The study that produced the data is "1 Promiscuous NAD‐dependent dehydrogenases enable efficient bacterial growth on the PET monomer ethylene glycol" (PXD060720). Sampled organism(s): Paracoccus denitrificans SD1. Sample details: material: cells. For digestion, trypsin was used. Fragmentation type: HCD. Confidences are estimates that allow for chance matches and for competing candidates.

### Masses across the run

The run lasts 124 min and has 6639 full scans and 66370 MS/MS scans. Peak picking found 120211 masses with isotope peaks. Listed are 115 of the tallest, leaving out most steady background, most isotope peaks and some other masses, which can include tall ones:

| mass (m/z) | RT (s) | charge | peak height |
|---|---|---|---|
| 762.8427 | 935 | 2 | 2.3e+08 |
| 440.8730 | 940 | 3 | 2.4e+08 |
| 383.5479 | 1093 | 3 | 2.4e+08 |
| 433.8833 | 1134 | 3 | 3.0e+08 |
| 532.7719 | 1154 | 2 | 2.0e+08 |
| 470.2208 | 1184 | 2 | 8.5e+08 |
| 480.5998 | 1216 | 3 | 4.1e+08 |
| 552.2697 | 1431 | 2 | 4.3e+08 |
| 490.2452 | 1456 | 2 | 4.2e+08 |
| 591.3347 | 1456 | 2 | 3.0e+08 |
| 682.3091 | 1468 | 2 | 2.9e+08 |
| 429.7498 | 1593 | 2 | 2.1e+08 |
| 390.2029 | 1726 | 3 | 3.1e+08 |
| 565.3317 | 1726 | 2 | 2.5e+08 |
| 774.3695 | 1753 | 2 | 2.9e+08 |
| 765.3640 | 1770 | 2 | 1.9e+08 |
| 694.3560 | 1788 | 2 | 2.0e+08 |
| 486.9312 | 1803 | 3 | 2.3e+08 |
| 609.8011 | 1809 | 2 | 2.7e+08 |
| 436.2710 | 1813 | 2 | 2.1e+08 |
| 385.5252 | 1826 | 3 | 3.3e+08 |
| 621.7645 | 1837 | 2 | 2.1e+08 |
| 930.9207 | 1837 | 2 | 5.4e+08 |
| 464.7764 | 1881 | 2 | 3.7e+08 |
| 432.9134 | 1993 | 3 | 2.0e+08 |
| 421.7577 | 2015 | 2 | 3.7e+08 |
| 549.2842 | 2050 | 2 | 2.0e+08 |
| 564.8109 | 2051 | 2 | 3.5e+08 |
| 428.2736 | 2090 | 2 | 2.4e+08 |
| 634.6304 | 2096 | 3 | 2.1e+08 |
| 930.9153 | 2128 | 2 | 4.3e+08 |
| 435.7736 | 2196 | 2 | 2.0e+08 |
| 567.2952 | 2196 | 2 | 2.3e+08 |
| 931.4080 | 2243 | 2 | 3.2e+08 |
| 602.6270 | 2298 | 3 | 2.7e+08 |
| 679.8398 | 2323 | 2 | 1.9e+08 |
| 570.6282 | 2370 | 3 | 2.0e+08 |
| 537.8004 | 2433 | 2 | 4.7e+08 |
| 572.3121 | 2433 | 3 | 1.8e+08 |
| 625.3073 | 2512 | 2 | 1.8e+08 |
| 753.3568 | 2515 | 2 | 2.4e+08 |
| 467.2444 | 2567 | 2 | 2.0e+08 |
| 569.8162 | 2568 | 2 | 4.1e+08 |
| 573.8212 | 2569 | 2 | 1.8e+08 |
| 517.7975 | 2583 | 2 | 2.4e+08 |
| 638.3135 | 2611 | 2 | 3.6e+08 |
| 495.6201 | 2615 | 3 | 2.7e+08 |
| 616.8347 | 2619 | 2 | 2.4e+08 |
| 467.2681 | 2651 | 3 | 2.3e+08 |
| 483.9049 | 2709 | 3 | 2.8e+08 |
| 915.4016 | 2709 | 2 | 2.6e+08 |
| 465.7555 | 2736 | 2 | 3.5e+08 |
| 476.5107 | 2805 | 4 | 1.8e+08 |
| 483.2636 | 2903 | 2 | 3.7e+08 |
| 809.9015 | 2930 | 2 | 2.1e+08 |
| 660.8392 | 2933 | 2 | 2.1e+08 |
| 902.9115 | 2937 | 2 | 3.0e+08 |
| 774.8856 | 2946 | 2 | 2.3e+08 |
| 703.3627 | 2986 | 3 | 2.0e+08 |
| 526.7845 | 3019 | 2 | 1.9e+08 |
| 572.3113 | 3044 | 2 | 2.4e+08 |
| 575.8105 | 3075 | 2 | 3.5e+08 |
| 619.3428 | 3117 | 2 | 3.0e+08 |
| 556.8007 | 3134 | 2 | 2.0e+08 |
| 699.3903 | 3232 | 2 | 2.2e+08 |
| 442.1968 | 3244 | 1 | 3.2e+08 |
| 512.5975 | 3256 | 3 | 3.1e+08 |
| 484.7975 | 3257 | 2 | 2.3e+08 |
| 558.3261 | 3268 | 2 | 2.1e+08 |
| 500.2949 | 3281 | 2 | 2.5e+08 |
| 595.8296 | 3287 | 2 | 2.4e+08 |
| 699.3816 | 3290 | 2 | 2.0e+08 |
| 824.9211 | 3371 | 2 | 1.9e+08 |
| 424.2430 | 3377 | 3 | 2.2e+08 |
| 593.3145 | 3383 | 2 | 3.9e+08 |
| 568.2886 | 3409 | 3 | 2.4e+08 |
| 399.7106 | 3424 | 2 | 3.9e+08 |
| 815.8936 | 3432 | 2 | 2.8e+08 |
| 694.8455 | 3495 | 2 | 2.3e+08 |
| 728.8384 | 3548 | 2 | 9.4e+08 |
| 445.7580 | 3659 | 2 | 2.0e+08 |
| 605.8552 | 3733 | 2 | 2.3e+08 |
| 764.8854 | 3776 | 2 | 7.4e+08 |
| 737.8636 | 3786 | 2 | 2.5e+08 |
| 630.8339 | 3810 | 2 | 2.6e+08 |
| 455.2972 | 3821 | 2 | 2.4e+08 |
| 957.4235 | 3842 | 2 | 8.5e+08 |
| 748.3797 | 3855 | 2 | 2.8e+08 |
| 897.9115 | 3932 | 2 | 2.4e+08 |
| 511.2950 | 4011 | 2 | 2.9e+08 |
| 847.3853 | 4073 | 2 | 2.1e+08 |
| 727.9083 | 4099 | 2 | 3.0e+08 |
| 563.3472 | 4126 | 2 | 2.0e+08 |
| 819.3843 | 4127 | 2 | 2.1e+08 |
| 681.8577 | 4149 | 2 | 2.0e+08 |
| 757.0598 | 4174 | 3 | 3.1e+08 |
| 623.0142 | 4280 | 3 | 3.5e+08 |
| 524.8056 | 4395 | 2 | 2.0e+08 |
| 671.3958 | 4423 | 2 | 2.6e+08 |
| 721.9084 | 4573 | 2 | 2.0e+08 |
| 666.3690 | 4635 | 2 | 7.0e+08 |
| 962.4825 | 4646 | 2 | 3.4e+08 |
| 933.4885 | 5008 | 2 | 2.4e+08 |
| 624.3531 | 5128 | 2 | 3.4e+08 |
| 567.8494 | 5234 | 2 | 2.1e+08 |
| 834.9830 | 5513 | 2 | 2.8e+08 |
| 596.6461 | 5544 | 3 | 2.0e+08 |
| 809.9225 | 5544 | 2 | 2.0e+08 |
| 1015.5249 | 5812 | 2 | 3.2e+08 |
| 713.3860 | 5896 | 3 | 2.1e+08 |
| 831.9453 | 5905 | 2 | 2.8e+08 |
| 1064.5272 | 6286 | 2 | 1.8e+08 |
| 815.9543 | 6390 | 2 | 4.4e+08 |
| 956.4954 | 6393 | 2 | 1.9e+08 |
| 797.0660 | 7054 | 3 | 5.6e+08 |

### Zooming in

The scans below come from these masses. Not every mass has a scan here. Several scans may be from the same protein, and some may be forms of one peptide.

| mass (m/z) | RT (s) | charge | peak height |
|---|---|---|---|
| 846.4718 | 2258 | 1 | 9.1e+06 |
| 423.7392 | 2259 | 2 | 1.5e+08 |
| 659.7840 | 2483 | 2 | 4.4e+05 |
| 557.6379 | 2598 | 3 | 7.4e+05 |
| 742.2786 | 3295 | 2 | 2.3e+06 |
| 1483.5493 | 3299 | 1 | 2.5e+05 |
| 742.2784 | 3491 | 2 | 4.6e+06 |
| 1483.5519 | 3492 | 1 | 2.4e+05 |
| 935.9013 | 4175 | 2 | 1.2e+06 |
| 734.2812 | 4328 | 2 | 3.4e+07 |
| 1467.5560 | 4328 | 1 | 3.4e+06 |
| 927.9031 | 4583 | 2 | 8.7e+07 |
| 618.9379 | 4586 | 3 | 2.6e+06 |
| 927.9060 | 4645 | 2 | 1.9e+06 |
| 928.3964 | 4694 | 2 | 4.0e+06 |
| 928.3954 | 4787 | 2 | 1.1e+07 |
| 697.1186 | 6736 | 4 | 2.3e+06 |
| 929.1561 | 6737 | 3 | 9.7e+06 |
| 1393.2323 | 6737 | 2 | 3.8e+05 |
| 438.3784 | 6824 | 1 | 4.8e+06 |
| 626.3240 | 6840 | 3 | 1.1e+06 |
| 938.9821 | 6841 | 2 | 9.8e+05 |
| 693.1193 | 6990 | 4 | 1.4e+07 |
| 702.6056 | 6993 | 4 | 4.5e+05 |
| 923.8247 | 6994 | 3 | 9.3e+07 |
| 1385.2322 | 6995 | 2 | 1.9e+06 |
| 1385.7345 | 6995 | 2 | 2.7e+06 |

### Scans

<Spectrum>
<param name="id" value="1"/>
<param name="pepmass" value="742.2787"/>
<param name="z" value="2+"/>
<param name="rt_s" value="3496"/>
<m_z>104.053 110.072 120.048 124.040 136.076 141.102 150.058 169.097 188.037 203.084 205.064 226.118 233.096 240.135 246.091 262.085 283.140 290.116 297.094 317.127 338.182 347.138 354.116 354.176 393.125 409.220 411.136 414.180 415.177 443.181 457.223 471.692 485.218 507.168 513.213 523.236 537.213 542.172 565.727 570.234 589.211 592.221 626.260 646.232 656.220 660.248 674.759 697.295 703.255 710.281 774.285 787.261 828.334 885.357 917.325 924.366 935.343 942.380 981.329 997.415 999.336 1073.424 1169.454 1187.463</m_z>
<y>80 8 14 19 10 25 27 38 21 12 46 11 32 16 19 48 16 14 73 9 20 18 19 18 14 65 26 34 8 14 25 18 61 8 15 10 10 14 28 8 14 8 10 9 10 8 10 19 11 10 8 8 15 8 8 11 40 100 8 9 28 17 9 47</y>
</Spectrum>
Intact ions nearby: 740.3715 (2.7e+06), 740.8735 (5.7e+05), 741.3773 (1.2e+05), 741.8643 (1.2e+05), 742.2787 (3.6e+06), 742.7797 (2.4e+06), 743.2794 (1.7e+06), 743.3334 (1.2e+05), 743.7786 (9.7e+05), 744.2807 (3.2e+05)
Top candidate: APAGGMPDMGGMGGM(ox)M
Assignment confidence: highly likely
Assigned peaks: 942.380 b11; 104.053 imm M; 297.094 y2; 485.218 b6; 262.085 GGM(ox) internal; 1187.463 b14; 205.064 GM(ox) internal; 935.343 y10-CH4SO; 169.097 b2; 414.180 PAGGM internal; 233.096 y2-CH4SO; 999.336 y10; 150.058 y1; 411.136 y4; 457.223 a6; 141.102 a2; 697.295 b8; 354.116 y3; 246.091 GGM internal; 347.138 y4-CH4SO; 354.176 b5; 1073.424 b12; 240.135 b3; 283.140 PAGG internal; 828.334 b9; 393.125 y4-H2O; 589.211 PDMGGM internal; 542.172 y5; 290.116 y3-CH4SO; 226.118 PAG internal; 924.366 b11-H2O; 656.220 y7; 710.281 prec-CH4SO²⁺; 317.127 AGGM internal; 1169.454 b14-H2O; 885.357 b10; 981.329 y10-H2O; 787.261 y8; 592.221 y7-CH4SO

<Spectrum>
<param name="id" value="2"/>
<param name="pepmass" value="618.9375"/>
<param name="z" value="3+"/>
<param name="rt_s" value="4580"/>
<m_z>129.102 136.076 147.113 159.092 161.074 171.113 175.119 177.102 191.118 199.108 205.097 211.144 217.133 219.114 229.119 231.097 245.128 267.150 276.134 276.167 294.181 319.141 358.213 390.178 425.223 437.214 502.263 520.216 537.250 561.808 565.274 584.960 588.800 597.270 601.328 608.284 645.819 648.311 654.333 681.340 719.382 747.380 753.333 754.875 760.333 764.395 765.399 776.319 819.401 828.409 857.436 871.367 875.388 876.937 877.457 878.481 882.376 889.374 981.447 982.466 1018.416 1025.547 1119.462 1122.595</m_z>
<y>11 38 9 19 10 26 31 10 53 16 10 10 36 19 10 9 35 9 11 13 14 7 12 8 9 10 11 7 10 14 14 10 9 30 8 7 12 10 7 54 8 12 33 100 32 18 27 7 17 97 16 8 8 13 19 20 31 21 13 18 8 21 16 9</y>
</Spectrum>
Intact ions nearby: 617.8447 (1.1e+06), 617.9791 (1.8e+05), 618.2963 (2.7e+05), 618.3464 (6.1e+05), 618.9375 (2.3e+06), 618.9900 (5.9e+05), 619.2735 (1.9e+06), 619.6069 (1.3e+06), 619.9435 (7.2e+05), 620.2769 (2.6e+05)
Top candidate: AFGFNAQTEEYGDMFK
Assignment confidence: almost certain
Assigned peaks: 191.118 a2; 136.076 imm Y; 760.333 y6; 597.270 y5; 889.374 y7; 219.114 b2; 1119.462 y9; 294.181 y2; 129.102 y1-H2O; 276.134 b3; 537.250 b5; 425.223 y3; 147.113 y1; 871.367 y7-H2O; 390.178 GFNA internal; 1018.416 y8; 608.284 b6; 520.216 b5-NH3; 319.141 GFN internal
Further peaks fit a co-eluting peptide: GMETEVEVVEGMQFDR/3 at m/z 619.28, with 175.119 y1; 437.214 y3; 565.274 y4; 753.333 y6; 882.376 y7; 981.447 y8

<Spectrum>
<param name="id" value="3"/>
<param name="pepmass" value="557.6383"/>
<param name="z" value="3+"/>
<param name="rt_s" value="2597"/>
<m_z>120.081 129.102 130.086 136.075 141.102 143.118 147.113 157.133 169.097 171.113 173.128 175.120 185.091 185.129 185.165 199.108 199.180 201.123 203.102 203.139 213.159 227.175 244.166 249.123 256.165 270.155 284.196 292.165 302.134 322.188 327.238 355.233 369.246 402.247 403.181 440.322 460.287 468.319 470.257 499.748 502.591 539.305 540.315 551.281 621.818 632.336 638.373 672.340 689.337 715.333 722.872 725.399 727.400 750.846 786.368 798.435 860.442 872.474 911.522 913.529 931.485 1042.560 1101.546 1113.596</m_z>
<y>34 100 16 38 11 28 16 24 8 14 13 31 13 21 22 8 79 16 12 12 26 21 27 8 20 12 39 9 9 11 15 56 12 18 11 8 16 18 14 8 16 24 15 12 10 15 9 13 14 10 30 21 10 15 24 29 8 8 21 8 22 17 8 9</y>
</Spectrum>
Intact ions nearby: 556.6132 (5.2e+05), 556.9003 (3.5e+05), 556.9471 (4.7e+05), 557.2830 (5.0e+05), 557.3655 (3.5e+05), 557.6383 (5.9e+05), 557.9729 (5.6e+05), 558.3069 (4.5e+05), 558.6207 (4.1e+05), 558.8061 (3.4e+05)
Top candidate: LITTEAMIAEKPEPK
Assignment confidence: almost certain
Assigned peaks: 129.102 y1-H2O; 199.180 a2; 722.872 y13²⁺; 798.435 y7; 244.166 y2; 227.175 b2; 911.522 y8; 1042.560 y9; 147.113 y1; 130.086 y1-NH3; 470.257 y4; 672.340 y12²⁺; 403.181 TTEA internal; 621.818 y11²⁺; 727.400 y6; 1113.596 y10; 302.134 TEA internal

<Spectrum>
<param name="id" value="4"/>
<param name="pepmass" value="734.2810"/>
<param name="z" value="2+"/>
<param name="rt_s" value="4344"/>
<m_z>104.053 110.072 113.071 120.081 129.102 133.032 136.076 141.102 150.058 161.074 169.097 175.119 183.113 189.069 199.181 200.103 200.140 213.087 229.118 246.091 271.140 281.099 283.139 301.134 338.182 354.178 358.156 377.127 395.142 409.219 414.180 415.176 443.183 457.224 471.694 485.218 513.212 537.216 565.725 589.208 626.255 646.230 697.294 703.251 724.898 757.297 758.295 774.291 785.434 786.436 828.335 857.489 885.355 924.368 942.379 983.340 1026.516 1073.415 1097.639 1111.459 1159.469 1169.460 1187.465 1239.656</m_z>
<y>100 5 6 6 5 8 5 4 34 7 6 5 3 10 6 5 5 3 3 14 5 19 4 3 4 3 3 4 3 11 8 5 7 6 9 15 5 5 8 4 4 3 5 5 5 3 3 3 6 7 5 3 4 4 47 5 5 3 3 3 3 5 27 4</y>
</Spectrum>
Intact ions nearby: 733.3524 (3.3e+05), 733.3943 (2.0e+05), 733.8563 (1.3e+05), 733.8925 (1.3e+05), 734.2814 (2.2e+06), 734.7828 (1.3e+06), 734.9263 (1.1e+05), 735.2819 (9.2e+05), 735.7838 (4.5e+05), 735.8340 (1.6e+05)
Against scan 1, the neutral mass is about 16.00 Da lighter. The peaks in common include scan 1's b6, b8, b9, b10, b11, b12, b14 and y1. Moved by the same mass: scan 1's y2 to 281.099, y4 to 395.142, y10 to 983.340.
Top candidate: APAGGMPDMGGMGGMM
Assignment confidence: highly likely
Assigned peaks: 104.053 imm M; 942.379 b11; 150.058 y1; 1187.465 b14; 281.099 y2; 485.218 b6; 246.091 GGM internal; 189.069 GM internal; 414.180 PAGGM internal; 161.074 GM-CO internal; 169.097 b2; 457.224 a6; 983.340 y10; 697.294 b8; 828.335 b9; 1169.460 b14-H2O; 141.102 a2; 924.368 b11-H2O; 885.355 b10; 589.208 PDMGGM internal; 283.139 PAGG internal; 354.178 b5; 213.087 PD internal; 1073.415 b12; 1159.469 a14; 395.142 y4

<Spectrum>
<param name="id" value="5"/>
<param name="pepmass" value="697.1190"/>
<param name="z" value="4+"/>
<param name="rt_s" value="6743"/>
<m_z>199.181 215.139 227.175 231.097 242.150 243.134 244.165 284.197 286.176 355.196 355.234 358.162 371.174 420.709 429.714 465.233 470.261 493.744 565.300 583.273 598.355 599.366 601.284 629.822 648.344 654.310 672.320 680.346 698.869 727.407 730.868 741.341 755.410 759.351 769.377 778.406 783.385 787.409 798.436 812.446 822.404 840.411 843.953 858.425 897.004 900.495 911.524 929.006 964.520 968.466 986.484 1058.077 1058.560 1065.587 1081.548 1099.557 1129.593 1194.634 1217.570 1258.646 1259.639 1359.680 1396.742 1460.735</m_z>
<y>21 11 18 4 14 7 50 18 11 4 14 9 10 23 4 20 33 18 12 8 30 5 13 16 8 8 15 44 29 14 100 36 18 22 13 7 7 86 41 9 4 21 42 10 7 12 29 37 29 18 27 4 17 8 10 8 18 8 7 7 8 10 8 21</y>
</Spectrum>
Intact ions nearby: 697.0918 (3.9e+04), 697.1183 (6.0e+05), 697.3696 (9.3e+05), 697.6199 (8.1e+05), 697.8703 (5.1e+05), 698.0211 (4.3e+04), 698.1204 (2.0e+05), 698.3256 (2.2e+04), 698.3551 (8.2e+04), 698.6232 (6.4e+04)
Compared with scan 3, the neutral mass is about 1114.55 Da heavier. Recurring here: scan 3's y2, y4, y6, y7 and y8.
Top candidate: TALEDAASVAGLLITTEAM(ox)IAEKPEPK
Assignment confidence: almost certain
Assigned peaks: 730.868 y13²⁺; 787.409 y14²⁺; 244.165 y2; 680.346 y12²⁺; 843.953 y15²⁺; 798.436 y7; 929.006 y17²⁺; 741.341 b8-H2O; 470.261 y4; 598.355 y5; 964.520 y18²⁺; 698.869 y13-CH4SO²⁺; 911.524 y8; 986.484 b11; 759.351 b8; 199.181 LL-CO internal; 1460.735 y13; 840.411 b9-H2O; 968.466 b11-H2O; 755.410 y14-CH4SO²⁺; 227.175 LL internal; 1129.593 y10; 284.197 GLL internal; 1058.560 y9; 629.822 y11²⁺; 672.320 b7; 355.234 AGLL internal; 242.150 AGL internal; 727.407 y6; 601.284 b6; 565.300 y10²⁺; 900.495 y16²⁺; 286.176 b3; 215.139 IT internal; 1359.680 y12; 1081.548 b12-H2O; 858.425 b9; 358.162 LED internal; 1099.557 b12; 654.310 b7-H2O; 1396.742 y13-CH4SO; 1194.634 b13-H2O; 583.273 b6-H2O; 1259.639 y11 isotope; 648.344 y12-CH4SO²⁺; 778.406 y14-H2O²⁺; 243.134 y6³⁺; 1258.646 y11; 897.004 y17-CH4SO²⁺; 231.097 TE internal; 355.196 y3-H2O

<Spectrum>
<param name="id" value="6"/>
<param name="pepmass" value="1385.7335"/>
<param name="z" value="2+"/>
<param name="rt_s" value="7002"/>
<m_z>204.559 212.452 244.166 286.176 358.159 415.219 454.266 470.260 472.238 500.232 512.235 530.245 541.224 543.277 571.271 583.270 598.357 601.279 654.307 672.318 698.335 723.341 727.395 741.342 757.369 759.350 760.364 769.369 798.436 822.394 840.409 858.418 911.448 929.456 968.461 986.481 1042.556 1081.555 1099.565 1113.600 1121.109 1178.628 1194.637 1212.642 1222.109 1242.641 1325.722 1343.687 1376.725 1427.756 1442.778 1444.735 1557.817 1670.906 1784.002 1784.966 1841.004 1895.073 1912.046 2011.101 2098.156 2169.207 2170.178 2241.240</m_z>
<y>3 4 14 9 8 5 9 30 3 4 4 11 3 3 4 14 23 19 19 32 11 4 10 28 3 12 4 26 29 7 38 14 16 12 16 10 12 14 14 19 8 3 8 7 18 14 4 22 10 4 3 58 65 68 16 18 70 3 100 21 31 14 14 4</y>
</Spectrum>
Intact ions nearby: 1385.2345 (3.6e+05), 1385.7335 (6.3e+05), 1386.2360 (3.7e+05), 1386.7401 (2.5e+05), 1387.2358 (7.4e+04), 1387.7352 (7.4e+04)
Top candidate: TALEDAASVAGLLITTEAMIAEKPEPK as its M+1 isotope
Assignment confidence: almost certain
Assigned peaks: 1912.046 y18; 1841.004 y17; 1670.906 y15; 1557.817 y14; 1444.735 y13; 840.409 b9-H2O; 672.318 b7; 2098.156 y20; 470.260 y4; 798.436 y7; 741.342 b8-H2O; 598.357 y5; 1343.687 y12; 2011.101 y19; 1113.600 y10; 601.279 b6; 654.307 b7-H2O; 968.461 b11-H2O; 911.448 b10-H2O; 1784.002 y16; 583.270 b6-H2O; 1081.555 b12-H2O; 244.166 y2; 1099.565 b12; 1242.641 y11; 858.418 b9; 2169.207 y21; 1042.556 y9; 929.456 b10; 759.350 b8; 530.245 b5; 727.395 y6; 986.481 b11; 1376.725 prec-NH3²⁺; 286.176 b3; 1194.637 b13-H2O; 358.159 LED internal; 1212.642 b13; 415.219 b4; 1325.722 b14; 512.235 b5-H2O

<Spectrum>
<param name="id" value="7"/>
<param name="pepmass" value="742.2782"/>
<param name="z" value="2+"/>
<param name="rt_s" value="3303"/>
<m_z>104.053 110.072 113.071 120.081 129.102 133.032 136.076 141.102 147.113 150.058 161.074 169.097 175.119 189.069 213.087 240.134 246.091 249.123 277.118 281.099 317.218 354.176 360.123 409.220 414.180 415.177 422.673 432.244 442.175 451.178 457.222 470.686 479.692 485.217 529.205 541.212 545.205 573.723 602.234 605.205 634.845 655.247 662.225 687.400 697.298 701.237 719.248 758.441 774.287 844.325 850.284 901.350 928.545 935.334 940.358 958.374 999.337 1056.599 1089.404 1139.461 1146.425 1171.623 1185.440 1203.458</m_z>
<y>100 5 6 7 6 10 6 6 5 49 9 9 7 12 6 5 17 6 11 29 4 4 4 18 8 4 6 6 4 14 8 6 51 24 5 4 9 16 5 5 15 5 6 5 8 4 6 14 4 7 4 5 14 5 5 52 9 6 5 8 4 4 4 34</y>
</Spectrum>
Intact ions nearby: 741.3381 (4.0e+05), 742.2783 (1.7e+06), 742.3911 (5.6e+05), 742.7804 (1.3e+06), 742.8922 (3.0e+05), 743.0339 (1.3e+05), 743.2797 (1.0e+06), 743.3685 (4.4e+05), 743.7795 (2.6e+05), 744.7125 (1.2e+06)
The same precursor as scan 1, but 3 min earlier. A modification may sit on another residue here, which would move the fragments between the two sites. The peaks in common include scan 1's b2, b3, b5, b6, b8, y1 and y10.
Top candidate: APAGGMPDM(ox)GGMGGMM
Assignment confidence: highly likely
Assigned peaks: 104.053 imm M; 958.374 b11; 150.058 y1; 1203.458 b14; 281.099 y2; 485.217 b6; 246.091 GGM internal; 189.069 GM internal; 169.097 b2; 161.074 GM-CO internal; 999.337 y10; 1139.461 b14-CH4SO; 414.180 PAGGM internal; 697.298 b8; 457.222 a6; 844.325 b9; 141.102 a2; 213.087 PD internal; 940.358 b11-H2O; 605.205 PDM(ox)GGM internal; 901.350 b10; 935.334 y10-CH4SO; 1089.404 b12; 240.134 b3; 360.123 PDM(ox) internal; 1185.440 b14-H2O; 1146.425 b13; 354.176 b5

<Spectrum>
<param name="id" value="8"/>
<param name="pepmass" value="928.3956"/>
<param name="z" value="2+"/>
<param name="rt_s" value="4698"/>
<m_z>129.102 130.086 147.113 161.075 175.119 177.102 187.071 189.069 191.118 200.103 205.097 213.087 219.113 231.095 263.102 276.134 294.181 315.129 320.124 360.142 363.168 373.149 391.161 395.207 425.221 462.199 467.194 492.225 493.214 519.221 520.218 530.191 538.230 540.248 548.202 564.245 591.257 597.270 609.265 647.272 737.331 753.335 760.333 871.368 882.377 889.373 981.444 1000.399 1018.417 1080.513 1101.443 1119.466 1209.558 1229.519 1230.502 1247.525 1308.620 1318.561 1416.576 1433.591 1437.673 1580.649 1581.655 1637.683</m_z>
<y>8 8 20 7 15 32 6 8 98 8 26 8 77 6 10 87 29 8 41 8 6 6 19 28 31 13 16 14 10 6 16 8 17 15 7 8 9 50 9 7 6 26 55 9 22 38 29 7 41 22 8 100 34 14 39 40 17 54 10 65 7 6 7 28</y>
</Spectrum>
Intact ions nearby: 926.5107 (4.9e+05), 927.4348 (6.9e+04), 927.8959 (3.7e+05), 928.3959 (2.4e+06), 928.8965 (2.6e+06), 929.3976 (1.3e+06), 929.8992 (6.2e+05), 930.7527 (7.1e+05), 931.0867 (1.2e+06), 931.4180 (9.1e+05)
Compared with scan 2, this peptide measures about 0.99 Da heavier. Recurring here: scan 2's y1, y2, y3, y5, y6, y7, y8 and y9. Shifted by that mass: scan 2's b5 to 538.230, b6 to 609.265.
Top candidate: AFGFN(deam)AQTEEYGDMFK
Assignment confidence: almost certain
Assigned peaks: 1119.466 y9; 191.118 a2; 276.134 b3; 219.113 b2; 1433.591 y12; 760.333 y6; 1318.561 y11; 597.270 y5; 320.124 GFN(deam) internal; 1018.417 y8; 1247.525 y10; 1230.502 y10-NH3; 889.373 y7; 177.102 FG-CO internal; 425.221 y3; 294.181 y2; 1637.683 y14; 205.097 FG internal; 147.113 y1; 391.161 GFN(deam)A internal; 538.230 b5; 520.218 b5-H2O; 467.194 FGFN(deam) internal; 540.248 y4; 1229.519 y10-H2O; 462.199 FN(deam)AQ internal; 263.102 FN(deam) internal; 609.265 b6; 871.368 y7-H2O; 591.257 b6-H2O; 130.086 y1-NH3; 129.102 y1-H2O; 315.129 N(deam)AQ internal; 360.142 TEE internal; 200.103 AQ internal; 1581.655 y13 isotope; 1000.399 y8-H2O; 187.071 N(deam)A internal; 1580.649 y13; 737.331 b7

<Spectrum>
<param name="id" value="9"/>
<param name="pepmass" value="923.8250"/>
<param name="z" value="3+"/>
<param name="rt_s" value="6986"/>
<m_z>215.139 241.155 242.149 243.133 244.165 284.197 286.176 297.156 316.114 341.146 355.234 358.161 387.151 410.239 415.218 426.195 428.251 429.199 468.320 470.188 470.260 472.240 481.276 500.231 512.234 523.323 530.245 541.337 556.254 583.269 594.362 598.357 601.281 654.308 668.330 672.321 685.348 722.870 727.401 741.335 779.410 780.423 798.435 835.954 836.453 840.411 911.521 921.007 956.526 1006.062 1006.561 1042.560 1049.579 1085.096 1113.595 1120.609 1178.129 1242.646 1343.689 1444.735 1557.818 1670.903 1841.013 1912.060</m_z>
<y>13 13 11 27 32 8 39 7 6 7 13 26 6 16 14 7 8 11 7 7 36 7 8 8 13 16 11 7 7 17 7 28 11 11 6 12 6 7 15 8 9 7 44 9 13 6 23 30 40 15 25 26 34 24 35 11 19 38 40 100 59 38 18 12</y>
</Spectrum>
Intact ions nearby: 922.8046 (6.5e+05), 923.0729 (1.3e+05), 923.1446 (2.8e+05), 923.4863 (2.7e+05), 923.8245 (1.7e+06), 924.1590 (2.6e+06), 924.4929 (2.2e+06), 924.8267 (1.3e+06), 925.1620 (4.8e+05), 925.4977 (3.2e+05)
Against scan 5, the neutral mass is about 15.99 Da lighter. Shared peaks include that scan's b6, b7, y2, y4, y5, y6, y7 and y8. Shifted by that mass: that scan's y9 to 1042.560, y10 to 1113.595, y11 to 1242.646, y12 to 1343.689, y13 to 1444.735.
Top candidate: TALEDAASVAGLLITTEAMIAEKPEPK
Assignment confidence: almost certain
Assigned peaks: 1444.735 y13; 1557.818 y14; 798.435 y7; 956.526 y18²⁺; 1343.689 y12; 286.176 b3; 1670.903 y15; 1242.646 y11; 470.260 y4; 1113.595 y10; 1049.579 y20²⁺; 244.165 y2; 921.007 y17²⁺; 598.357 y5; 243.133 LE internal; 358.161 LED internal; 1042.560 y9; 1006.561 y19²⁺ isotope; 1085.096 y21²⁺; 911.521 y8; 1178.129 y23²⁺; 1841.013 y17; 583.269 b6-H2O; 1006.062 y19²⁺; 727.401 y6; 415.218 b4; 355.234 AGLL internal; 836.453 y15²⁺ isotope; 512.234 b5-H2O; 215.139 IT internal; 672.321 b7; 1912.060 y18; 530.245 b5; 242.149 AGL internal; 601.281 b6; 654.308 b7-H2O; 1120.609 y22²⁺; 429.199 ALED internal; 835.954 y15²⁺; 779.410 y14²⁺; 284.197 GLL internal; 741.335 b8-H2O; 780.423 y7-H2O; 722.870 y13²⁺; 316.114 EDA internal; 387.151 EDAA internal; 840.411 b9-H2O

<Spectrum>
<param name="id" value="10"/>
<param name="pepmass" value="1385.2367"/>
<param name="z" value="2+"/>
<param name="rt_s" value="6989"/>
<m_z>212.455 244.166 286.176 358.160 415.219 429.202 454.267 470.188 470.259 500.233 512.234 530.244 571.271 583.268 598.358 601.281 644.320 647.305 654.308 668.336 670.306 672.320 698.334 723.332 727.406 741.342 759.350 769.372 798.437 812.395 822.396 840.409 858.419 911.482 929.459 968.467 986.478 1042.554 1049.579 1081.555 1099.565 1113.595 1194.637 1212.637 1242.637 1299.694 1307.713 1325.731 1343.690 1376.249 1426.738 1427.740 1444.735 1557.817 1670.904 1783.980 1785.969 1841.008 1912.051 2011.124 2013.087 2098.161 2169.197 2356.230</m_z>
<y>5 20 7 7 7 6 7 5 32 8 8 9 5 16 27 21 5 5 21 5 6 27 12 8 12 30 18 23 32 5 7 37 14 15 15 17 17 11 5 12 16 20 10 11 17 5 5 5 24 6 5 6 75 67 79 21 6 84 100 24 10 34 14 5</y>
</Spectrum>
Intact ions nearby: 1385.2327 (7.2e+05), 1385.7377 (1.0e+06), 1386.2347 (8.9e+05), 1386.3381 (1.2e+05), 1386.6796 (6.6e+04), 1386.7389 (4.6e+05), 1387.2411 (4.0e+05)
The same neutral mass as scan 9, in a different charge state and at about the same time. Recurring here: scan 9's y11, y12, y13, y14, y15, y17, y18 and y20²⁺.
Top candidate: TALEDAASVAGLLITTEAMIAEKPEPK
Assignment confidence: almost certain
Assigned peaks: 1912.051 y18; 1841.008 y17; 1670.904 y15; 1444.735 y13; 1557.817 y14; 840.409 b9-H2O; 2098.161 y20; 798.437 y7; 470.259 y4; 741.342 b8-H2O; 672.320 b7; 598.358 y5; 2011.124 y19; 1343.690 y12; 654.308 b7-H2O; 1783.980 y16; 601.281 b6; 1113.595 y10; 244.166 y2; 759.350 b8; 1242.637 y11; 968.467 b11-H2O; 986.478 b11; 583.268 b6-H2O; 1099.565 b12; 929.459 b10; 2169.197 y21; 858.419 b9; 1081.555 b12-H2O; 727.406 y6; 1042.554 y9; 1212.637 b13; 1194.637 b13-H2O; 530.244 b5; 512.234 b5-H2O; 286.176 b3; 415.219 b4; 358.160 LED internal; 1427.740 y13-H2O isotope; 1325.731 b14; 1307.713 b14-H2O; 1049.579 y20²⁺; 1426.738 y13-H2O

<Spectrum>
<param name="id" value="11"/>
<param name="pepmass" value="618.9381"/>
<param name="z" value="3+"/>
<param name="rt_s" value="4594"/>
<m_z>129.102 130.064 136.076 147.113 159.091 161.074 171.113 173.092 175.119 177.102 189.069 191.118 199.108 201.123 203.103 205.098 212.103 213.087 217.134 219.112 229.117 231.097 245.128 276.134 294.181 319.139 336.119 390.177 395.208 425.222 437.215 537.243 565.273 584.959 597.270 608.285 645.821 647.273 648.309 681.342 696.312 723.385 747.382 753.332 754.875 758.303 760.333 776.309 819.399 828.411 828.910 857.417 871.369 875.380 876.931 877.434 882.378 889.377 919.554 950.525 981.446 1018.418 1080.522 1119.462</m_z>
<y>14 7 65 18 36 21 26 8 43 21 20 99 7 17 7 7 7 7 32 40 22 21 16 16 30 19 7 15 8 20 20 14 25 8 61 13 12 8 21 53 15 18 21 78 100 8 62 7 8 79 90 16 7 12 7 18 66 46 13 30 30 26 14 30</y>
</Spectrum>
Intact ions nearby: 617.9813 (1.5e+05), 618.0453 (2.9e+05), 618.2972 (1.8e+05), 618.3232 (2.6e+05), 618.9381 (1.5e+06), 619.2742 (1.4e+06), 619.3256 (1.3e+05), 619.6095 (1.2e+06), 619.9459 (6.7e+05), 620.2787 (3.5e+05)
Same precursor as scan 2 and at about the same time. Shared peaks include scan 2's y1, y2, y3, y5, y6, y7, y8 and y9.
Top candidate: AFGFNAQTEEYGDMFK
Assignment confidence: almost certain
Assigned peaks: 191.118 a2; 136.076 imm Y; 760.333 y6; 597.270 y5; 889.377 y7; 219.112 b2; 1119.462 y9; 294.181 y2; 1018.418 y8; 425.222 y3; 319.139 GFN internal; 147.113 y1; 276.134 b3; 390.177 GFNA internal; 129.102 y1-H2O; 537.243 b5; 608.285 b6; 336.119 YGD internal; 871.369 y7-H2O
Further peaks fit a co-eluting peptide: GMETEVEVVEGMQFDR/3 at m/z 619.28, with 175.119 y1; 189.069 b2; 437.215 y3; 565.273 y4; 647.273 b6; 696.312 y5; 753.332 y6; 776.309 b7; 875.380 b8; 882.378 y7; 981.446 y8

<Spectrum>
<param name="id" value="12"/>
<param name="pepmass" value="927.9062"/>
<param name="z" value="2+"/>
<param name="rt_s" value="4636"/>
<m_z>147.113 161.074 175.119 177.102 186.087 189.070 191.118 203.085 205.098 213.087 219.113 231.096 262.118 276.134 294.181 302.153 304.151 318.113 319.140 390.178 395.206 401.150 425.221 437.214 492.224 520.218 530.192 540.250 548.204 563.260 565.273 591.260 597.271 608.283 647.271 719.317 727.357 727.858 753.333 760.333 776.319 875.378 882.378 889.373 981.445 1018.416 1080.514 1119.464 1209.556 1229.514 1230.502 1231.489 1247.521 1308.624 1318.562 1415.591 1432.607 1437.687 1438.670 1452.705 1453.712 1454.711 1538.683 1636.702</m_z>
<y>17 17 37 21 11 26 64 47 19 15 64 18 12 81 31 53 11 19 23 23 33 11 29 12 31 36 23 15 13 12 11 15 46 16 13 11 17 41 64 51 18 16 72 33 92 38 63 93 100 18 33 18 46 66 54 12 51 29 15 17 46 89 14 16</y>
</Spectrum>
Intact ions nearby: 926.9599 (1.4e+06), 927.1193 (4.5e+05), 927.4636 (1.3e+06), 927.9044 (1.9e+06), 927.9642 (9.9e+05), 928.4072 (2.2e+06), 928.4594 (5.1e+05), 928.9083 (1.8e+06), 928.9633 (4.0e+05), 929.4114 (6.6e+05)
The same neutral mass as scan 11, in a different charge state. The peaks in common include that scan's y1, y2, y3, y5, y6, y7, y8 and y9.
Top candidate: AFGFNAQTEEYGDMFK
Assignment confidence: almost certain
Assigned peaks: 1119.464 y9; 276.134 b3; 191.118 a2; 219.113 b2; 1318.562 y11; 1432.607 y12; 760.333 y6; 597.271 y5; 1247.521 y10; 1018.416 y8; 520.218 b5-NH3; 1230.502 y10-NH3; 889.373 y7; 294.181 y2; 425.221 y3; 390.178 GFNA internal; 319.140 GFN internal; 177.102 FG-CO internal; 205.098 FG internal; 1229.514 y10-H2O; 231.096 TE internal; 147.113 y1; 608.283 b6; 1636.702 y14; 591.260 b6-NH3; 540.250 y4; 213.087 TE-H2O internal; 262.118 FN internal; 186.087 NA internal; 719.317 b7-NH3
Further peaks fit a co-eluting peptide: GMETEVEVVEGMQFDR/2 at m/z 928.41, with 175.119 y1; 189.070 b2; 318.113 b3; 437.214 y3; 548.204 b5; 565.273 y4; 647.271 b6; 753.333 y6; 875.378 b8; 882.378 y7; 981.445 y8; 1080.514 y9; 1209.556 y10; 1308.624 y11

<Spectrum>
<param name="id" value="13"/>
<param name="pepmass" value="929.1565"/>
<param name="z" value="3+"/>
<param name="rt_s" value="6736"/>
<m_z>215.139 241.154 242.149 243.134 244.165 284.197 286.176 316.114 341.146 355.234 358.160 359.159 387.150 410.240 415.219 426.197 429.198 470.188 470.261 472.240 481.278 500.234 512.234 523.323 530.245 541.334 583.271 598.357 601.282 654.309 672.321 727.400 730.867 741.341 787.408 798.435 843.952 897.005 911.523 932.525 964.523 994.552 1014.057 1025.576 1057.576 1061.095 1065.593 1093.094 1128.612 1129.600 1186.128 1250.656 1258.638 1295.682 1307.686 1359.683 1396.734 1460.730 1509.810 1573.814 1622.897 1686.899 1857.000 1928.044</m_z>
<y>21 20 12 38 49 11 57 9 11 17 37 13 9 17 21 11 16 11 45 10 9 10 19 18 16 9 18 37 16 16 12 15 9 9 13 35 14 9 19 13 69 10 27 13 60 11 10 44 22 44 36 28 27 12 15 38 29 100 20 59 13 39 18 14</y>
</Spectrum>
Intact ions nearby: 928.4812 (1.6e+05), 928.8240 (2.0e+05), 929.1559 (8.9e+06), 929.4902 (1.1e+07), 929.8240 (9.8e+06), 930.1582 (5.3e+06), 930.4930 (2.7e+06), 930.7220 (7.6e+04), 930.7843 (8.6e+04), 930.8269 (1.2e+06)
Same neutral mass as scan 5, in a different charge state and at about the same time. The peaks in common include that scan's y10, y11, y12, y13, y13²⁺, y14²⁺, y15²⁺ and y18²⁺.
Top candidate: TALEDAASVAGLLITTEAM(ox)IAEKPEPK
Assignment confidence: almost certain
Assigned peaks: 1460.730 y13; 964.523 y18²⁺; 1057.576 y20²⁺; 1573.814 y14; 286.176 b3; 244.165 y2; 470.261 y4; 1129.600 y10; 1093.094 y21²⁺; 1686.899 y15; 1359.683 y12; 243.134 LE internal; 358.160 LED internal; 598.357 y5; 1186.128 y23²⁺; 798.435 y7; 1396.734 y13-CH4SO; 1250.656 y24²⁺; 1014.057 y19²⁺; 1258.638 y11; 1128.612 y22²⁺; 415.219 b4; 215.139 IT internal; 1509.810 b16-H2O; 512.234 b5-H2O; 911.523 y8; 583.271 b6-H2O; 1857.000 y17; 355.234 AGLL internal; 429.198 ALED internal; 601.282 b6; 530.245 b5; 654.309 b7-H2O; 727.400 y6; 843.952 y15²⁺; 1928.044 y18; 1025.576 y20-CH4SO²⁺; 932.525 y18-CH4SO²⁺; 1622.897 y15-CH4SO; 787.408 y14²⁺; 242.149 AGL internal; 1295.682 y12-CH4SO; 672.321 b7; 284.197 GLL internal; 1061.095 y21-CH4SO²⁺; 1065.593 y10-CH4SO; 994.552 y9-CH4SO; 741.341 b8-H2O; 316.114 EDA internal; 387.150 EDAA internal; 730.867 y13²⁺

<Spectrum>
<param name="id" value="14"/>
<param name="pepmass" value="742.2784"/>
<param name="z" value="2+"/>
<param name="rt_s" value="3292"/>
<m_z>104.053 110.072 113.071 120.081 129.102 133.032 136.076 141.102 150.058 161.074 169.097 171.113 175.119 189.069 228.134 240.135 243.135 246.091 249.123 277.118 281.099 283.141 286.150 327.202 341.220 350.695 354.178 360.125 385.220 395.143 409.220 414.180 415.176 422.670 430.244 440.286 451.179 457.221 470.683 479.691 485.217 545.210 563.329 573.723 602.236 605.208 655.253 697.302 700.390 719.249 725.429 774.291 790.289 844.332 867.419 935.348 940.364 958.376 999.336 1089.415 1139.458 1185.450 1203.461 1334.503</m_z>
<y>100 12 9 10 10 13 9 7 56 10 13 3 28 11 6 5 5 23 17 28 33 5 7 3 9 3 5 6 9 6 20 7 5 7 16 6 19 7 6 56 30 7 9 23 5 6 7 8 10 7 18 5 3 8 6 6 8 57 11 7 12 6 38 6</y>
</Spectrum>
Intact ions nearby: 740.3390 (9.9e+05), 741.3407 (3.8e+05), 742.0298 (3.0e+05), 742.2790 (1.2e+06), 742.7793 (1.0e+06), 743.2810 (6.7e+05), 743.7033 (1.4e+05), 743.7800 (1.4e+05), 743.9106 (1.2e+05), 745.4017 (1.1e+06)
The same precursor as scan 7 and at about the same time. The peaks in common include scan 7's b8, b9, b11, b12, b14, y1, y2 and y10.
Top candidate: APAGGMPDM(ox)GGMGGMM
Assignment confidence: highly likely
Assigned peaks: 104.053 imm M; 958.376 b11; 150.058 y1; 1203.461 b14; 281.099 y2; 485.217 b6; 246.091 GGM internal; 169.097 b2; 1139.458 b14-CH4SO; 189.069 GM internal; 999.336 y10; 161.074 GM-CO internal; 844.332 b9; 697.302 b8; 940.364 b11-H2O; 457.221 a6; 141.102 a2; 1089.415 b12; 414.180 PAGGM internal; 935.348 y10-CH4SO; 395.143 y4; 1185.450 b14-H2O; 605.208 PDM(ox)GGM internal; 360.125 PDM(ox) internal; 1334.503 b15; 354.178 b5; 283.141 PAGG internal; 240.135 b3

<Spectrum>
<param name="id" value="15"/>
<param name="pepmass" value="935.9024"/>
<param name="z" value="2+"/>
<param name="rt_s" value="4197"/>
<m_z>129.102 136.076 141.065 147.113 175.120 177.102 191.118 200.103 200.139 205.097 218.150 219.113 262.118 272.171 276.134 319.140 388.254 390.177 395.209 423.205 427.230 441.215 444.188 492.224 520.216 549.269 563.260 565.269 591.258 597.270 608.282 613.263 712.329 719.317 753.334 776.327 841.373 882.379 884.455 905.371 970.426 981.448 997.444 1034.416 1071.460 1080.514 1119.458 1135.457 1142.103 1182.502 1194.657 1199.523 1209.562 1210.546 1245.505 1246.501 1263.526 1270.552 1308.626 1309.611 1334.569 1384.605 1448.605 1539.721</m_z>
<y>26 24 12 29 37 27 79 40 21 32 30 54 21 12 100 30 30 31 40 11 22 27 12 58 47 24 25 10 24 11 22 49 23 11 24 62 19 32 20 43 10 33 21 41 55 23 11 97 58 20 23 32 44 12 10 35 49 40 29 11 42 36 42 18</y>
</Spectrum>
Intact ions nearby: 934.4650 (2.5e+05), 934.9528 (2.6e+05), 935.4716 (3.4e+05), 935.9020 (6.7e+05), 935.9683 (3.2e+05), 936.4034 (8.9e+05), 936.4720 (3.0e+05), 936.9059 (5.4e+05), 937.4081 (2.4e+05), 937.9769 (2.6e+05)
Compared with scan 12, the neutral mass is about 15.99 Da heavier. Shared peaks include that scan's b2, b3, b6 and y1. Shifted by that mass: scan 12's y3 to 441.215, y5 to 613.263, y6 to 776.327, y7 to 905.371, y8 to 1034.416.
Top candidate: AFGFNAQTEEYGDM(ox)FK
Assignment confidence: almost certain
Assigned peaks: 276.134 b3; 1135.457 y9; 191.118 a2; 776.327 y6; 1071.460 y9-CH4SO; 219.113 b2; 613.263 y5; 1263.526 y10; 520.216 b5-NH3; 905.371 y7; 1334.569 y11; 1448.605 y12; 1034.416 y8; 1270.552 y11-CH4SO; 200.103 AQ internal; 395.209 a4; 1384.605 y12-CH4SO; 1246.501 y10-NH3; 1199.523 y10-CH4SO; 205.097 FG internal; 390.177 GFNA internal; 319.140 GFN internal; 147.113 y1; 441.215 y3; 177.102 FG-CO internal; 129.102 y1-H2O; 136.076 imm Y; 549.269 y5-CH4SO; 591.258 b6-NH3; 712.329 y6-CH4SO; 608.282 b6; 262.118 FN internal; 841.373 y7-CH4SO; 423.205 b4; 719.317 b7-NH3; 1245.505 y10-H2O

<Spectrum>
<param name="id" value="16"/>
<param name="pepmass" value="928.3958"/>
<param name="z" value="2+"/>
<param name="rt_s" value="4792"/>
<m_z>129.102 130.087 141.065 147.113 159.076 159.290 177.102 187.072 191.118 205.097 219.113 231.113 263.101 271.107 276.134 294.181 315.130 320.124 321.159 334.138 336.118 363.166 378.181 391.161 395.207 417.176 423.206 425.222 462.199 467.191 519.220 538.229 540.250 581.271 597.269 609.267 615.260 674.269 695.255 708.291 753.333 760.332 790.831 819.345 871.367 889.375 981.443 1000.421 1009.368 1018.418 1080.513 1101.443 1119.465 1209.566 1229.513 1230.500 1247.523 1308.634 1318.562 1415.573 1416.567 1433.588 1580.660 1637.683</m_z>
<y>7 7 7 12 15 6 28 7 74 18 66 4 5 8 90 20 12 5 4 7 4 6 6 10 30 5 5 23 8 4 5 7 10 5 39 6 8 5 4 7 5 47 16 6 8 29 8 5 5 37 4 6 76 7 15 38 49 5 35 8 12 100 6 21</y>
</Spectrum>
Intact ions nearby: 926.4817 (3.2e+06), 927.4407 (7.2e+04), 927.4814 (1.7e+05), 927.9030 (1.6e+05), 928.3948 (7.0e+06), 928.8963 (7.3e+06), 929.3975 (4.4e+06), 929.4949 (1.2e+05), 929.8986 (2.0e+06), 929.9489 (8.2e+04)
Same precursor as scan 8, but 2 min later. The peaks in common include scan 8's y7, y8, y9, y10, y11, y12, y13 and y14.
Top candidate: AFGFN(deam)AQTEEYGDMFK
Assignment confidence: almost certain
Assigned peaks: 1433.588 y12; 276.134 b3; 1119.465 y9; 191.118 a2; 219.113 b2; 1247.523 y10; 760.332 y6; 597.269 y5; 1230.500 y10-NH3; 1018.418 y8; 1318.562 y11; 395.207 a4; 889.375 y7; 177.102 FG-CO internal; 425.222 y3; 1637.683 y14; 294.181 y2; 205.097 FG internal; 790.831 y13²⁺; 159.076 N(deam)A-CO internal; 1229.513 y10-H2O; 147.113 y1; 315.130 N(deam)AQ internal; 1416.567 y12-NH3; 391.161 GFN(deam)A internal; 540.250 y4; 462.199 FN(deam)AQ internal; 615.260 y10-H2O²⁺; 1415.573 y12-H2O; 871.367 y7-H2O; 334.138 FN(deam)A internal; 187.072 N(deam)A internal; 130.087 y1-NH3; 538.229 b5; 129.102 y1-H2O; 708.291 y12-H2O²⁺; 1580.660 y13; 819.345 y14²⁺; 609.267 b6; 423.206 b4; 581.271 a6; 320.124 GFN(deam) internal; 263.101 FN(deam) internal; 467.191 FGFN(deam) internal; 336.118 YGD internal

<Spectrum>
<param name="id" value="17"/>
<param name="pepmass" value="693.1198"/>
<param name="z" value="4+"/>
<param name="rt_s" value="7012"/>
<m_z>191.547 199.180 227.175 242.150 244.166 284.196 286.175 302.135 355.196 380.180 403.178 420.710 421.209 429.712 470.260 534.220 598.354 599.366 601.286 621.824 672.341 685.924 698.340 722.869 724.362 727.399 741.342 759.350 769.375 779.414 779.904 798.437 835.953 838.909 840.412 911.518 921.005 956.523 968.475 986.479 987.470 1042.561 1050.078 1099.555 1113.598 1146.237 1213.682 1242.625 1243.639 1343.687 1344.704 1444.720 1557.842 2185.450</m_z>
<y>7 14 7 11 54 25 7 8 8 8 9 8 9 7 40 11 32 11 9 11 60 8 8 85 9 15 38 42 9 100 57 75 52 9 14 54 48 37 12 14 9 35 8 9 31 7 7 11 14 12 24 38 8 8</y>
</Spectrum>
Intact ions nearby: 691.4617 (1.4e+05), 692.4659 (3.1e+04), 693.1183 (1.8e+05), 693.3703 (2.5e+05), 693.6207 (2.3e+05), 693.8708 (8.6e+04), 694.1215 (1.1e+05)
Same neutral mass as scan 9, at another charge and at about the same time. The peaks in common include scan 9's y11, y12, y13, y13²⁺, y14²⁺, y15²⁺, y17²⁺ and y18²⁺.
Top candidate: TALEDAASVAGLLITTEAMIAEKPEPK
Assignment confidence: almost certain
Assigned peaks: 779.414 y14²⁺; 722.869 y13²⁺; 798.437 y7; 672.341 y12²⁺; 911.518 y8; 244.166 y2; 835.953 y15²⁺; 921.005 y17²⁺; 759.350 b8; 470.260 y4; 1444.720 y13; 741.342 b8-H2O; 956.523 y18²⁺; 1042.561 y9; 598.354 y5; 1113.598 y10; 284.196 GLL internal; 727.399 y6; 986.479 b11; 199.180 LL-CO internal; 1243.639 y11 isotope; 840.412 b9-H2O; 968.475 b11-H2O; 1343.687 y12; 242.150 AGL internal; 621.824 y11²⁺; 1242.625 y11; 1099.555 b12; 601.286 b6; 302.135 TEA internal; 355.196 y3-H2O; 227.175 LL internal; 286.175 b3

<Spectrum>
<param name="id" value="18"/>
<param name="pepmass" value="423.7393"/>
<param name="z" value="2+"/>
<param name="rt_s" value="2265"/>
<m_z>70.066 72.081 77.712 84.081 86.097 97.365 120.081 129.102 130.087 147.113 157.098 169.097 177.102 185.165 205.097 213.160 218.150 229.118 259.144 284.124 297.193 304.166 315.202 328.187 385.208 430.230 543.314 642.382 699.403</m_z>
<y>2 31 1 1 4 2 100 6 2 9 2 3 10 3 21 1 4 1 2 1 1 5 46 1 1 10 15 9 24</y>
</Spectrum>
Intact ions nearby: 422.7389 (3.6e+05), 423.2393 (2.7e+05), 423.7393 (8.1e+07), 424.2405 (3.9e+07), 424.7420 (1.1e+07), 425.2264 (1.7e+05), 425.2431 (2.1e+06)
Top candidate: FGVIDPAK
Assignment confidence: almost certain
Assigned peaks: 120.081 imm F; 315.202 y3; 72.081 imm V; 699.403 y7; 205.097 b2; 543.314 y5; 430.230 y4; 177.102 a2; 642.382 y6; 147.113 y1; 129.102 y1-H2O; 304.166 b3; 86.097 imm L/I; 218.150 y2; 169.097 PA internal; 185.165 VI-CO internal; 130.087 y1-NH3; 70.066 imm P; 157.098 GV internal; 284.124 DPA internal; 297.193 y3-H2O; 213.160 VI internal; 328.187 VID internal; 385.208 GVID internal; 229.118 ID internal; 84.081 imm K-NH3

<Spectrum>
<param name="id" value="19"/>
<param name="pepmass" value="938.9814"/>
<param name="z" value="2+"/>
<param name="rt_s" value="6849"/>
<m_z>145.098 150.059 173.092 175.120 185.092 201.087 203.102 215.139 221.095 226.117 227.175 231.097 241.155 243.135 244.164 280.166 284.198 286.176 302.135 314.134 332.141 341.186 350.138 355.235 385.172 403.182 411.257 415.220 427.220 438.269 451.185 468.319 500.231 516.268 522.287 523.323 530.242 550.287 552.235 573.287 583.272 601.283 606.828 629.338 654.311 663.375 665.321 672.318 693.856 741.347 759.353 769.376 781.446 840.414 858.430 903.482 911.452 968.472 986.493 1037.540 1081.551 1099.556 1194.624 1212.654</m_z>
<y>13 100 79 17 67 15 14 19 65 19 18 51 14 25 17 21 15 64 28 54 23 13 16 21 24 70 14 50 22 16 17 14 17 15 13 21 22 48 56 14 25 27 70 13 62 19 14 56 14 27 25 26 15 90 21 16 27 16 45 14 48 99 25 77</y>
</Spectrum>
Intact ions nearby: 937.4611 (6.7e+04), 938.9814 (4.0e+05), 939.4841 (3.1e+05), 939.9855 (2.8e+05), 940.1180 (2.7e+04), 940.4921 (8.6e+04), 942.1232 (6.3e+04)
Relative to scan 17, this peptide measures about 892.50 Da lighter. Recurring here: scan 17's b3, b6, b8, b11 and b12. Shifted by that mass: scan 17's y9 to 150.059 (y1 here), y10 to 221.095 (y2 here), y12 to 451.185 (y4 here).
Top candidate: TALEDAASVAGLLITTEAM
Assignment confidence: almost certain
Assigned peaks: 150.059 y1; 1099.556 b12; 840.414 b9-H2O; 173.092 b2; 1212.654 b13; 403.182 TTEA internal; 185.092 TT-H2O internal; 221.095 y2; 286.176 b3; 654.311 b7-H2O; 552.235 y5; 672.318 b7; 231.097 TE internal; 415.220 b4; 1081.551 b12-H2O; 986.493 b11; 302.135 TEA internal; 741.347 b8-H2O; 911.452 b10-H2O; 601.283 b6; 243.135 LE internal; 1194.624 b13-H2O; 583.272 b6-H2O; 759.353 b8; 530.242 b5; 355.235 AGLL internal; 858.430 b9; 215.139 IT internal; 227.175 LL internal; 451.185 y4; 968.472 b11-H2O; 350.138 y3; 284.198 GLL internal; 201.087 EA internal; 573.287 a6; 203.102 TT internal; 665.321 y6; 145.098 a2

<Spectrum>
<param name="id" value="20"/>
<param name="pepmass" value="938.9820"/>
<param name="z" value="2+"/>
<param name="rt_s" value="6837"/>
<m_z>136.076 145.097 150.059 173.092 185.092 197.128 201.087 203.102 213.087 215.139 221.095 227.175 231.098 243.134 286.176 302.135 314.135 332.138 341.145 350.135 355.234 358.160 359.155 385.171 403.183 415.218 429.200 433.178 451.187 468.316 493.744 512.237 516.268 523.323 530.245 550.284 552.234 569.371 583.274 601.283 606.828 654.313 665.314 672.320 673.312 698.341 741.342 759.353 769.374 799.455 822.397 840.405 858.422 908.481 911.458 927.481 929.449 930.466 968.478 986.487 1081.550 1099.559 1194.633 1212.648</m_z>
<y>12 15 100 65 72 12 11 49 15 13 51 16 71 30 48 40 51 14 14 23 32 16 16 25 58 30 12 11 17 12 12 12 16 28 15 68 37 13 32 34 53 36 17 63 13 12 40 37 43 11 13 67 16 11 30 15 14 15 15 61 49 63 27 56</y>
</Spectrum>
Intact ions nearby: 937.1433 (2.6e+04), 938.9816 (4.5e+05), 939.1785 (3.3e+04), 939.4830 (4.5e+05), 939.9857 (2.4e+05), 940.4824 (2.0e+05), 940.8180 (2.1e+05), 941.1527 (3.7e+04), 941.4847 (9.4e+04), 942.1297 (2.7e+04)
Same precursor as scan 19 and at about the same time. The peaks in common include that scan's b12, b13, y1, y2, y3, y4, y5 and y6.
Top candidate: TALEDAASVAGLLITTEAM
Assignment confidence: almost certain
Assigned peaks: 150.059 y1; 185.092 TT-H2O internal; 231.098 TE internal; 840.405 b9-H2O; 173.092 b2; 1099.559 b12; 672.320 b7; 986.487 b11; 403.183 TTEA internal; 1212.648 b13; 221.095 y2; 203.102 TT internal; 1081.550 b12-H2O; 286.176 b3; 302.135 TEA internal; 741.342 b8-H2O; 552.234 y5; 759.353 b8; 654.313 b7-H2O; 601.283 b6; 355.234 AGLL internal; 583.274 b6-H2O; 415.218 b4; 243.134 LE internal; 1194.633 b13-H2O; 350.135 y3; 451.187 y4; 665.314 y6; 358.160 LED internal; 227.175 LL internal; 858.422 b9; 530.245 b5; 145.097 a2; 213.087 TE-H2O internal; 930.466 prec-NH3²⁺; 215.139 IT internal; 512.237 b5-H2O; 429.200 ALED internal; 197.128 IT-H2O internal; 433.178 y4-H2O; 201.087 EA internal

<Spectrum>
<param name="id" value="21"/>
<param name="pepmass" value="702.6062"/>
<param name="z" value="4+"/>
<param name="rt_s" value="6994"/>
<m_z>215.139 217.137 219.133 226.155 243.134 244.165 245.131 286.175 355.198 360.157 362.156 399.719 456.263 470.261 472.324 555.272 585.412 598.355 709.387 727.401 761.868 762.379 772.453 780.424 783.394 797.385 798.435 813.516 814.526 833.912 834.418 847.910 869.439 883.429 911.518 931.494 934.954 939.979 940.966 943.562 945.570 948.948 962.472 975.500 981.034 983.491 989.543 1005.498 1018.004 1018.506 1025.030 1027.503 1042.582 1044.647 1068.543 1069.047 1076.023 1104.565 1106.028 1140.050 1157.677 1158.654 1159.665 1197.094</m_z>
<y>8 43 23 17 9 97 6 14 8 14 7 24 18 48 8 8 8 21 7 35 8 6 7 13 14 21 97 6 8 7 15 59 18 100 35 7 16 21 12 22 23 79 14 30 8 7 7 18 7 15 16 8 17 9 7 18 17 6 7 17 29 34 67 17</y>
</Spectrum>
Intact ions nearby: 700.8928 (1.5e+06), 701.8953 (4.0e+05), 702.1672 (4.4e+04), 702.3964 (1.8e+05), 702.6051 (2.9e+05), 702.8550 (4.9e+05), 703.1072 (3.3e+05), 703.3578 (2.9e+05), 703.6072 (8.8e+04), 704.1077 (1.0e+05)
Top candidate: TALEDAASVAGLLITTEAMIAEKPEPK with a calcium ion in place of two protons (+37.947 Da); the site is not settled
Assignment confidence: about even
Assigned peaks: 798.435 y7; 244.165 y2; 470.261 y4; 727.401 y6; 911.518 y8; 975.500 y18²⁺; 399.719 y7²⁺; 939.979 y17²⁺; 598.355 y5; 456.263 y8²⁺; 226.155 y2-H2O; 1197.094 y23²⁺; 1025.030 y19²⁺; 286.175 b3; 780.424 y7-H2O; 243.134 y6³⁺; 355.198 y3-H2O; 709.387 y6-H2O; 1068.543 y20²⁺

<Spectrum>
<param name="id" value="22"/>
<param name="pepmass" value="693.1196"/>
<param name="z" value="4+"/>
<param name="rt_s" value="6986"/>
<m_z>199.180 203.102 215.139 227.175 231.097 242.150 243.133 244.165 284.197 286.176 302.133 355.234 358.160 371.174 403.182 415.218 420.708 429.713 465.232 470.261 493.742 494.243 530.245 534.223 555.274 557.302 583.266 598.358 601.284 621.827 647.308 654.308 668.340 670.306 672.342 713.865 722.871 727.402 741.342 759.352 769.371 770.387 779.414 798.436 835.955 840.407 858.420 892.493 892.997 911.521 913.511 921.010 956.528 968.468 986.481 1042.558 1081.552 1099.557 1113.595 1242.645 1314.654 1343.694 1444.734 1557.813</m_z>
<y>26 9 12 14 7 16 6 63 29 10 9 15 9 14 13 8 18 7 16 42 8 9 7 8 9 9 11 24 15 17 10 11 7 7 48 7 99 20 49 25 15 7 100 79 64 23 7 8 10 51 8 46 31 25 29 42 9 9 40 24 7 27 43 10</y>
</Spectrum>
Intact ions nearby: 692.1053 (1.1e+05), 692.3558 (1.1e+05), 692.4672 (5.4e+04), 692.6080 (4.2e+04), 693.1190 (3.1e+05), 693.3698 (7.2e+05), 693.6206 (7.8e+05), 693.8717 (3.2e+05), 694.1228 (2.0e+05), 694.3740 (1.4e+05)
Same precursor as scan 17 and at about the same time. Recurring here: that scan's y12, y12²⁺, y13, y13²⁺, y14²⁺, y15²⁺, y17²⁺ and y18²⁺.
Top candidate: TALEDAASVAGLLITTEAMIAEKPEPK
Assignment confidence: almost certain
Assigned peaks: 779.414 y14²⁺; 722.871 y13²⁺; 798.436 y7; 835.955 y15²⁺; 244.165 y2; 911.521 y8; 741.342 b8-H2O; 672.342 y12²⁺; 921.010 y17²⁺; 1444.734 y13; 470.261 y4; 1042.558 y9; 1113.595 y10; 956.528 y18²⁺; 986.481 b11; 284.197 GLL internal; 1343.694 y12; 199.180 LL-CO internal; 759.352 b8; 968.468 b11-H2O; 1242.645 y11; 598.358 y5; 840.407 b9-H2O; 727.402 y6; 621.827 y11²⁺; 242.150 AGL internal; 355.234 AGLL internal; 601.284 b6; 227.175 LL internal; 403.182 TTEA internal; 215.139 IT internal; 654.308 b7-H2O; 583.266 b6-H2O; 892.997 y16²⁺ isotope; 1557.813 y14; 286.176 b3; 1099.557 b12; 203.102 TT internal; 557.302 y10²⁺; 302.133 TEA internal; 1081.552 b12-H2O; 358.160 LED internal; 415.218 b4; 892.493 y16²⁺; 858.420 b9; 530.245 b5; 231.097 TE internal; 713.865 y13-H2O²⁺; 243.133 LE internal

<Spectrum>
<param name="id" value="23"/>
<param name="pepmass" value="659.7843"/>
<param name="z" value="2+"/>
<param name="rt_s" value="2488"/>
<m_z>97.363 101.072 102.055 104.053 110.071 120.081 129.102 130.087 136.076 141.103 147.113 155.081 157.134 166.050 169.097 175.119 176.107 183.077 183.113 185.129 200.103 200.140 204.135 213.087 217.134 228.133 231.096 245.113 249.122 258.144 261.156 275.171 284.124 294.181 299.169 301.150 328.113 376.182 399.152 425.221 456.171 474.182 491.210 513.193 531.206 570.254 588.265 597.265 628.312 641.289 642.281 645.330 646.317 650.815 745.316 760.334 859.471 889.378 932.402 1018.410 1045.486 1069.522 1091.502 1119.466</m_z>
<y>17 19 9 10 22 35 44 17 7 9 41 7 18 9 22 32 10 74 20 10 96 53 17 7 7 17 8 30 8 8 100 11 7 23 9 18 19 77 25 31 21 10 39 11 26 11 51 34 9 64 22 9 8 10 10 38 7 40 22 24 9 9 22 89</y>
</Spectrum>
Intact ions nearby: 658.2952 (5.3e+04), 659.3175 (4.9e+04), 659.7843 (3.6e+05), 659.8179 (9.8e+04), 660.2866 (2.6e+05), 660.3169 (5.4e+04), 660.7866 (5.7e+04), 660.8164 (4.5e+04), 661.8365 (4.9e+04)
Relative to scan 2, the neutral mass is about 536.24 Da lighter. The peaks in common include that scan's y1, y2, y3, y5, y6, y7, y8 and y9.
Top candidate: AQTEEYGDMFK
Assignment confidence: almost certain
Assigned peaks: 200.103 b2; 1119.466 y9; 183.077 b2-NH3; 129.102 y1-H2O; 147.113 y1; 889.378 y7; 760.334 y6; 120.081 imm F; 597.265 y5; 425.221 y3; 1018.410 y8; 294.181 y2; 101.072 imm Q; 301.150 b3; 130.087 y1-NH3; 104.053 imm M; 102.055 imm E; 136.076 imm Y; 284.124 b3-NH3

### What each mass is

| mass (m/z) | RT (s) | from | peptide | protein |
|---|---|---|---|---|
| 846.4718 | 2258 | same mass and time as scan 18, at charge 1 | FGVIDPAK | groEL1 |
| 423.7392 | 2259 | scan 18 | FGVIDPAK | groEL1 |
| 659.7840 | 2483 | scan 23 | AQTEEYGDMFK | groEL1 |
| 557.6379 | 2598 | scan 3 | LITTEAMIAEKPEPK | groEL1 |
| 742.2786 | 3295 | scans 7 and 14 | APAGGMPDM(ox)GGMGGMM | groEL1 |
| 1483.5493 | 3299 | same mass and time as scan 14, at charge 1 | APAGGMPDM(ox)GGMGGMM | groEL1 |
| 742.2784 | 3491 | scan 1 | APAGGMPDMGGMGGM(ox)M | groEL1 |
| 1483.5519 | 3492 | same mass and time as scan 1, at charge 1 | APAGGMPDMGGMGGM(ox)M | groEL1 |
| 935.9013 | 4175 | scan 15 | AFGFNAQTEEYGDM(ox)FK | groEL1 |
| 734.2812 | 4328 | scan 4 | APAGGMPDMGGMGGMM | groEL1 |
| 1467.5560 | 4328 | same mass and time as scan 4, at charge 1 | APAGGMPDMGGMGGMM | groEL1 |
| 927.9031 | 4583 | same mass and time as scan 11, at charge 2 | AFGFNAQTEEYGDMFK | groEL1 |
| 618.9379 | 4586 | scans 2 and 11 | AFGFNAQTEEYGDMFK | groEL1 |
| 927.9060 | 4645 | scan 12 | AFGFNAQTEEYGDMFK | groEL1 |
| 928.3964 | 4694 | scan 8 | AFGFN(deam)AQTEEYGDMFK | groEL1 |
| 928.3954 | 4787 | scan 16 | AFGFN(deam)AQTEEYGDMFK | groEL1 |
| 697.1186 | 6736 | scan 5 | TALEDAASVAGLLITTEAM(ox)IAEKPEPK | groEL1 |
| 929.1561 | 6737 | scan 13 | TALEDAASVAGLLITTEAM(ox)IAEKPEPK | groEL1 |
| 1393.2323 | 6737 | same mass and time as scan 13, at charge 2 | TALEDAASVAGLLITTEAM(ox)IAEKPEPK | groEL1 |
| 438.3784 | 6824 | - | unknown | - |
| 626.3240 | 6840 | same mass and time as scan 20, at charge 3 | TALEDAASVAGLLITTEAM | groEL1 |
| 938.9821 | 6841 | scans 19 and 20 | TALEDAASVAGLLITTEAM | groEL1 |
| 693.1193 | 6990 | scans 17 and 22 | TALEDAASVAGLLITTEAMIAEKPEPK | groEL1 |
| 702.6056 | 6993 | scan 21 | TALEDAASVAGLLITTEAMIAEKPEPK + a calcium ion in place of two protons (+37.947 Da) (site open) (only a guess) | groEL1, if the peptide is right |
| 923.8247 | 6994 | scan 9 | TALEDAASVAGLLITTEAMIAEKPEPK | groEL1 |
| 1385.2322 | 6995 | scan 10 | TALEDAASVAGLLITTEAMIAEKPEPK | groEL1 |
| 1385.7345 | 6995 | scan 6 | TALEDAASVAGLLITTEAMIAEKPEPK as its M+1 isotope | groEL1 |

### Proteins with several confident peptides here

- Scans 1, 2, 3, 4, 5, 6, 7, 8, 9, 10, 11, 12, 13, 14, 15, 16, 17, 18, 19, 20, 22 and 23: 7 peptides of Chaperonin GroEL (groEL1, A1B877). These scans cover residues 476-499 and 503-545 of its 545 residues. Scan 21 may belong here too.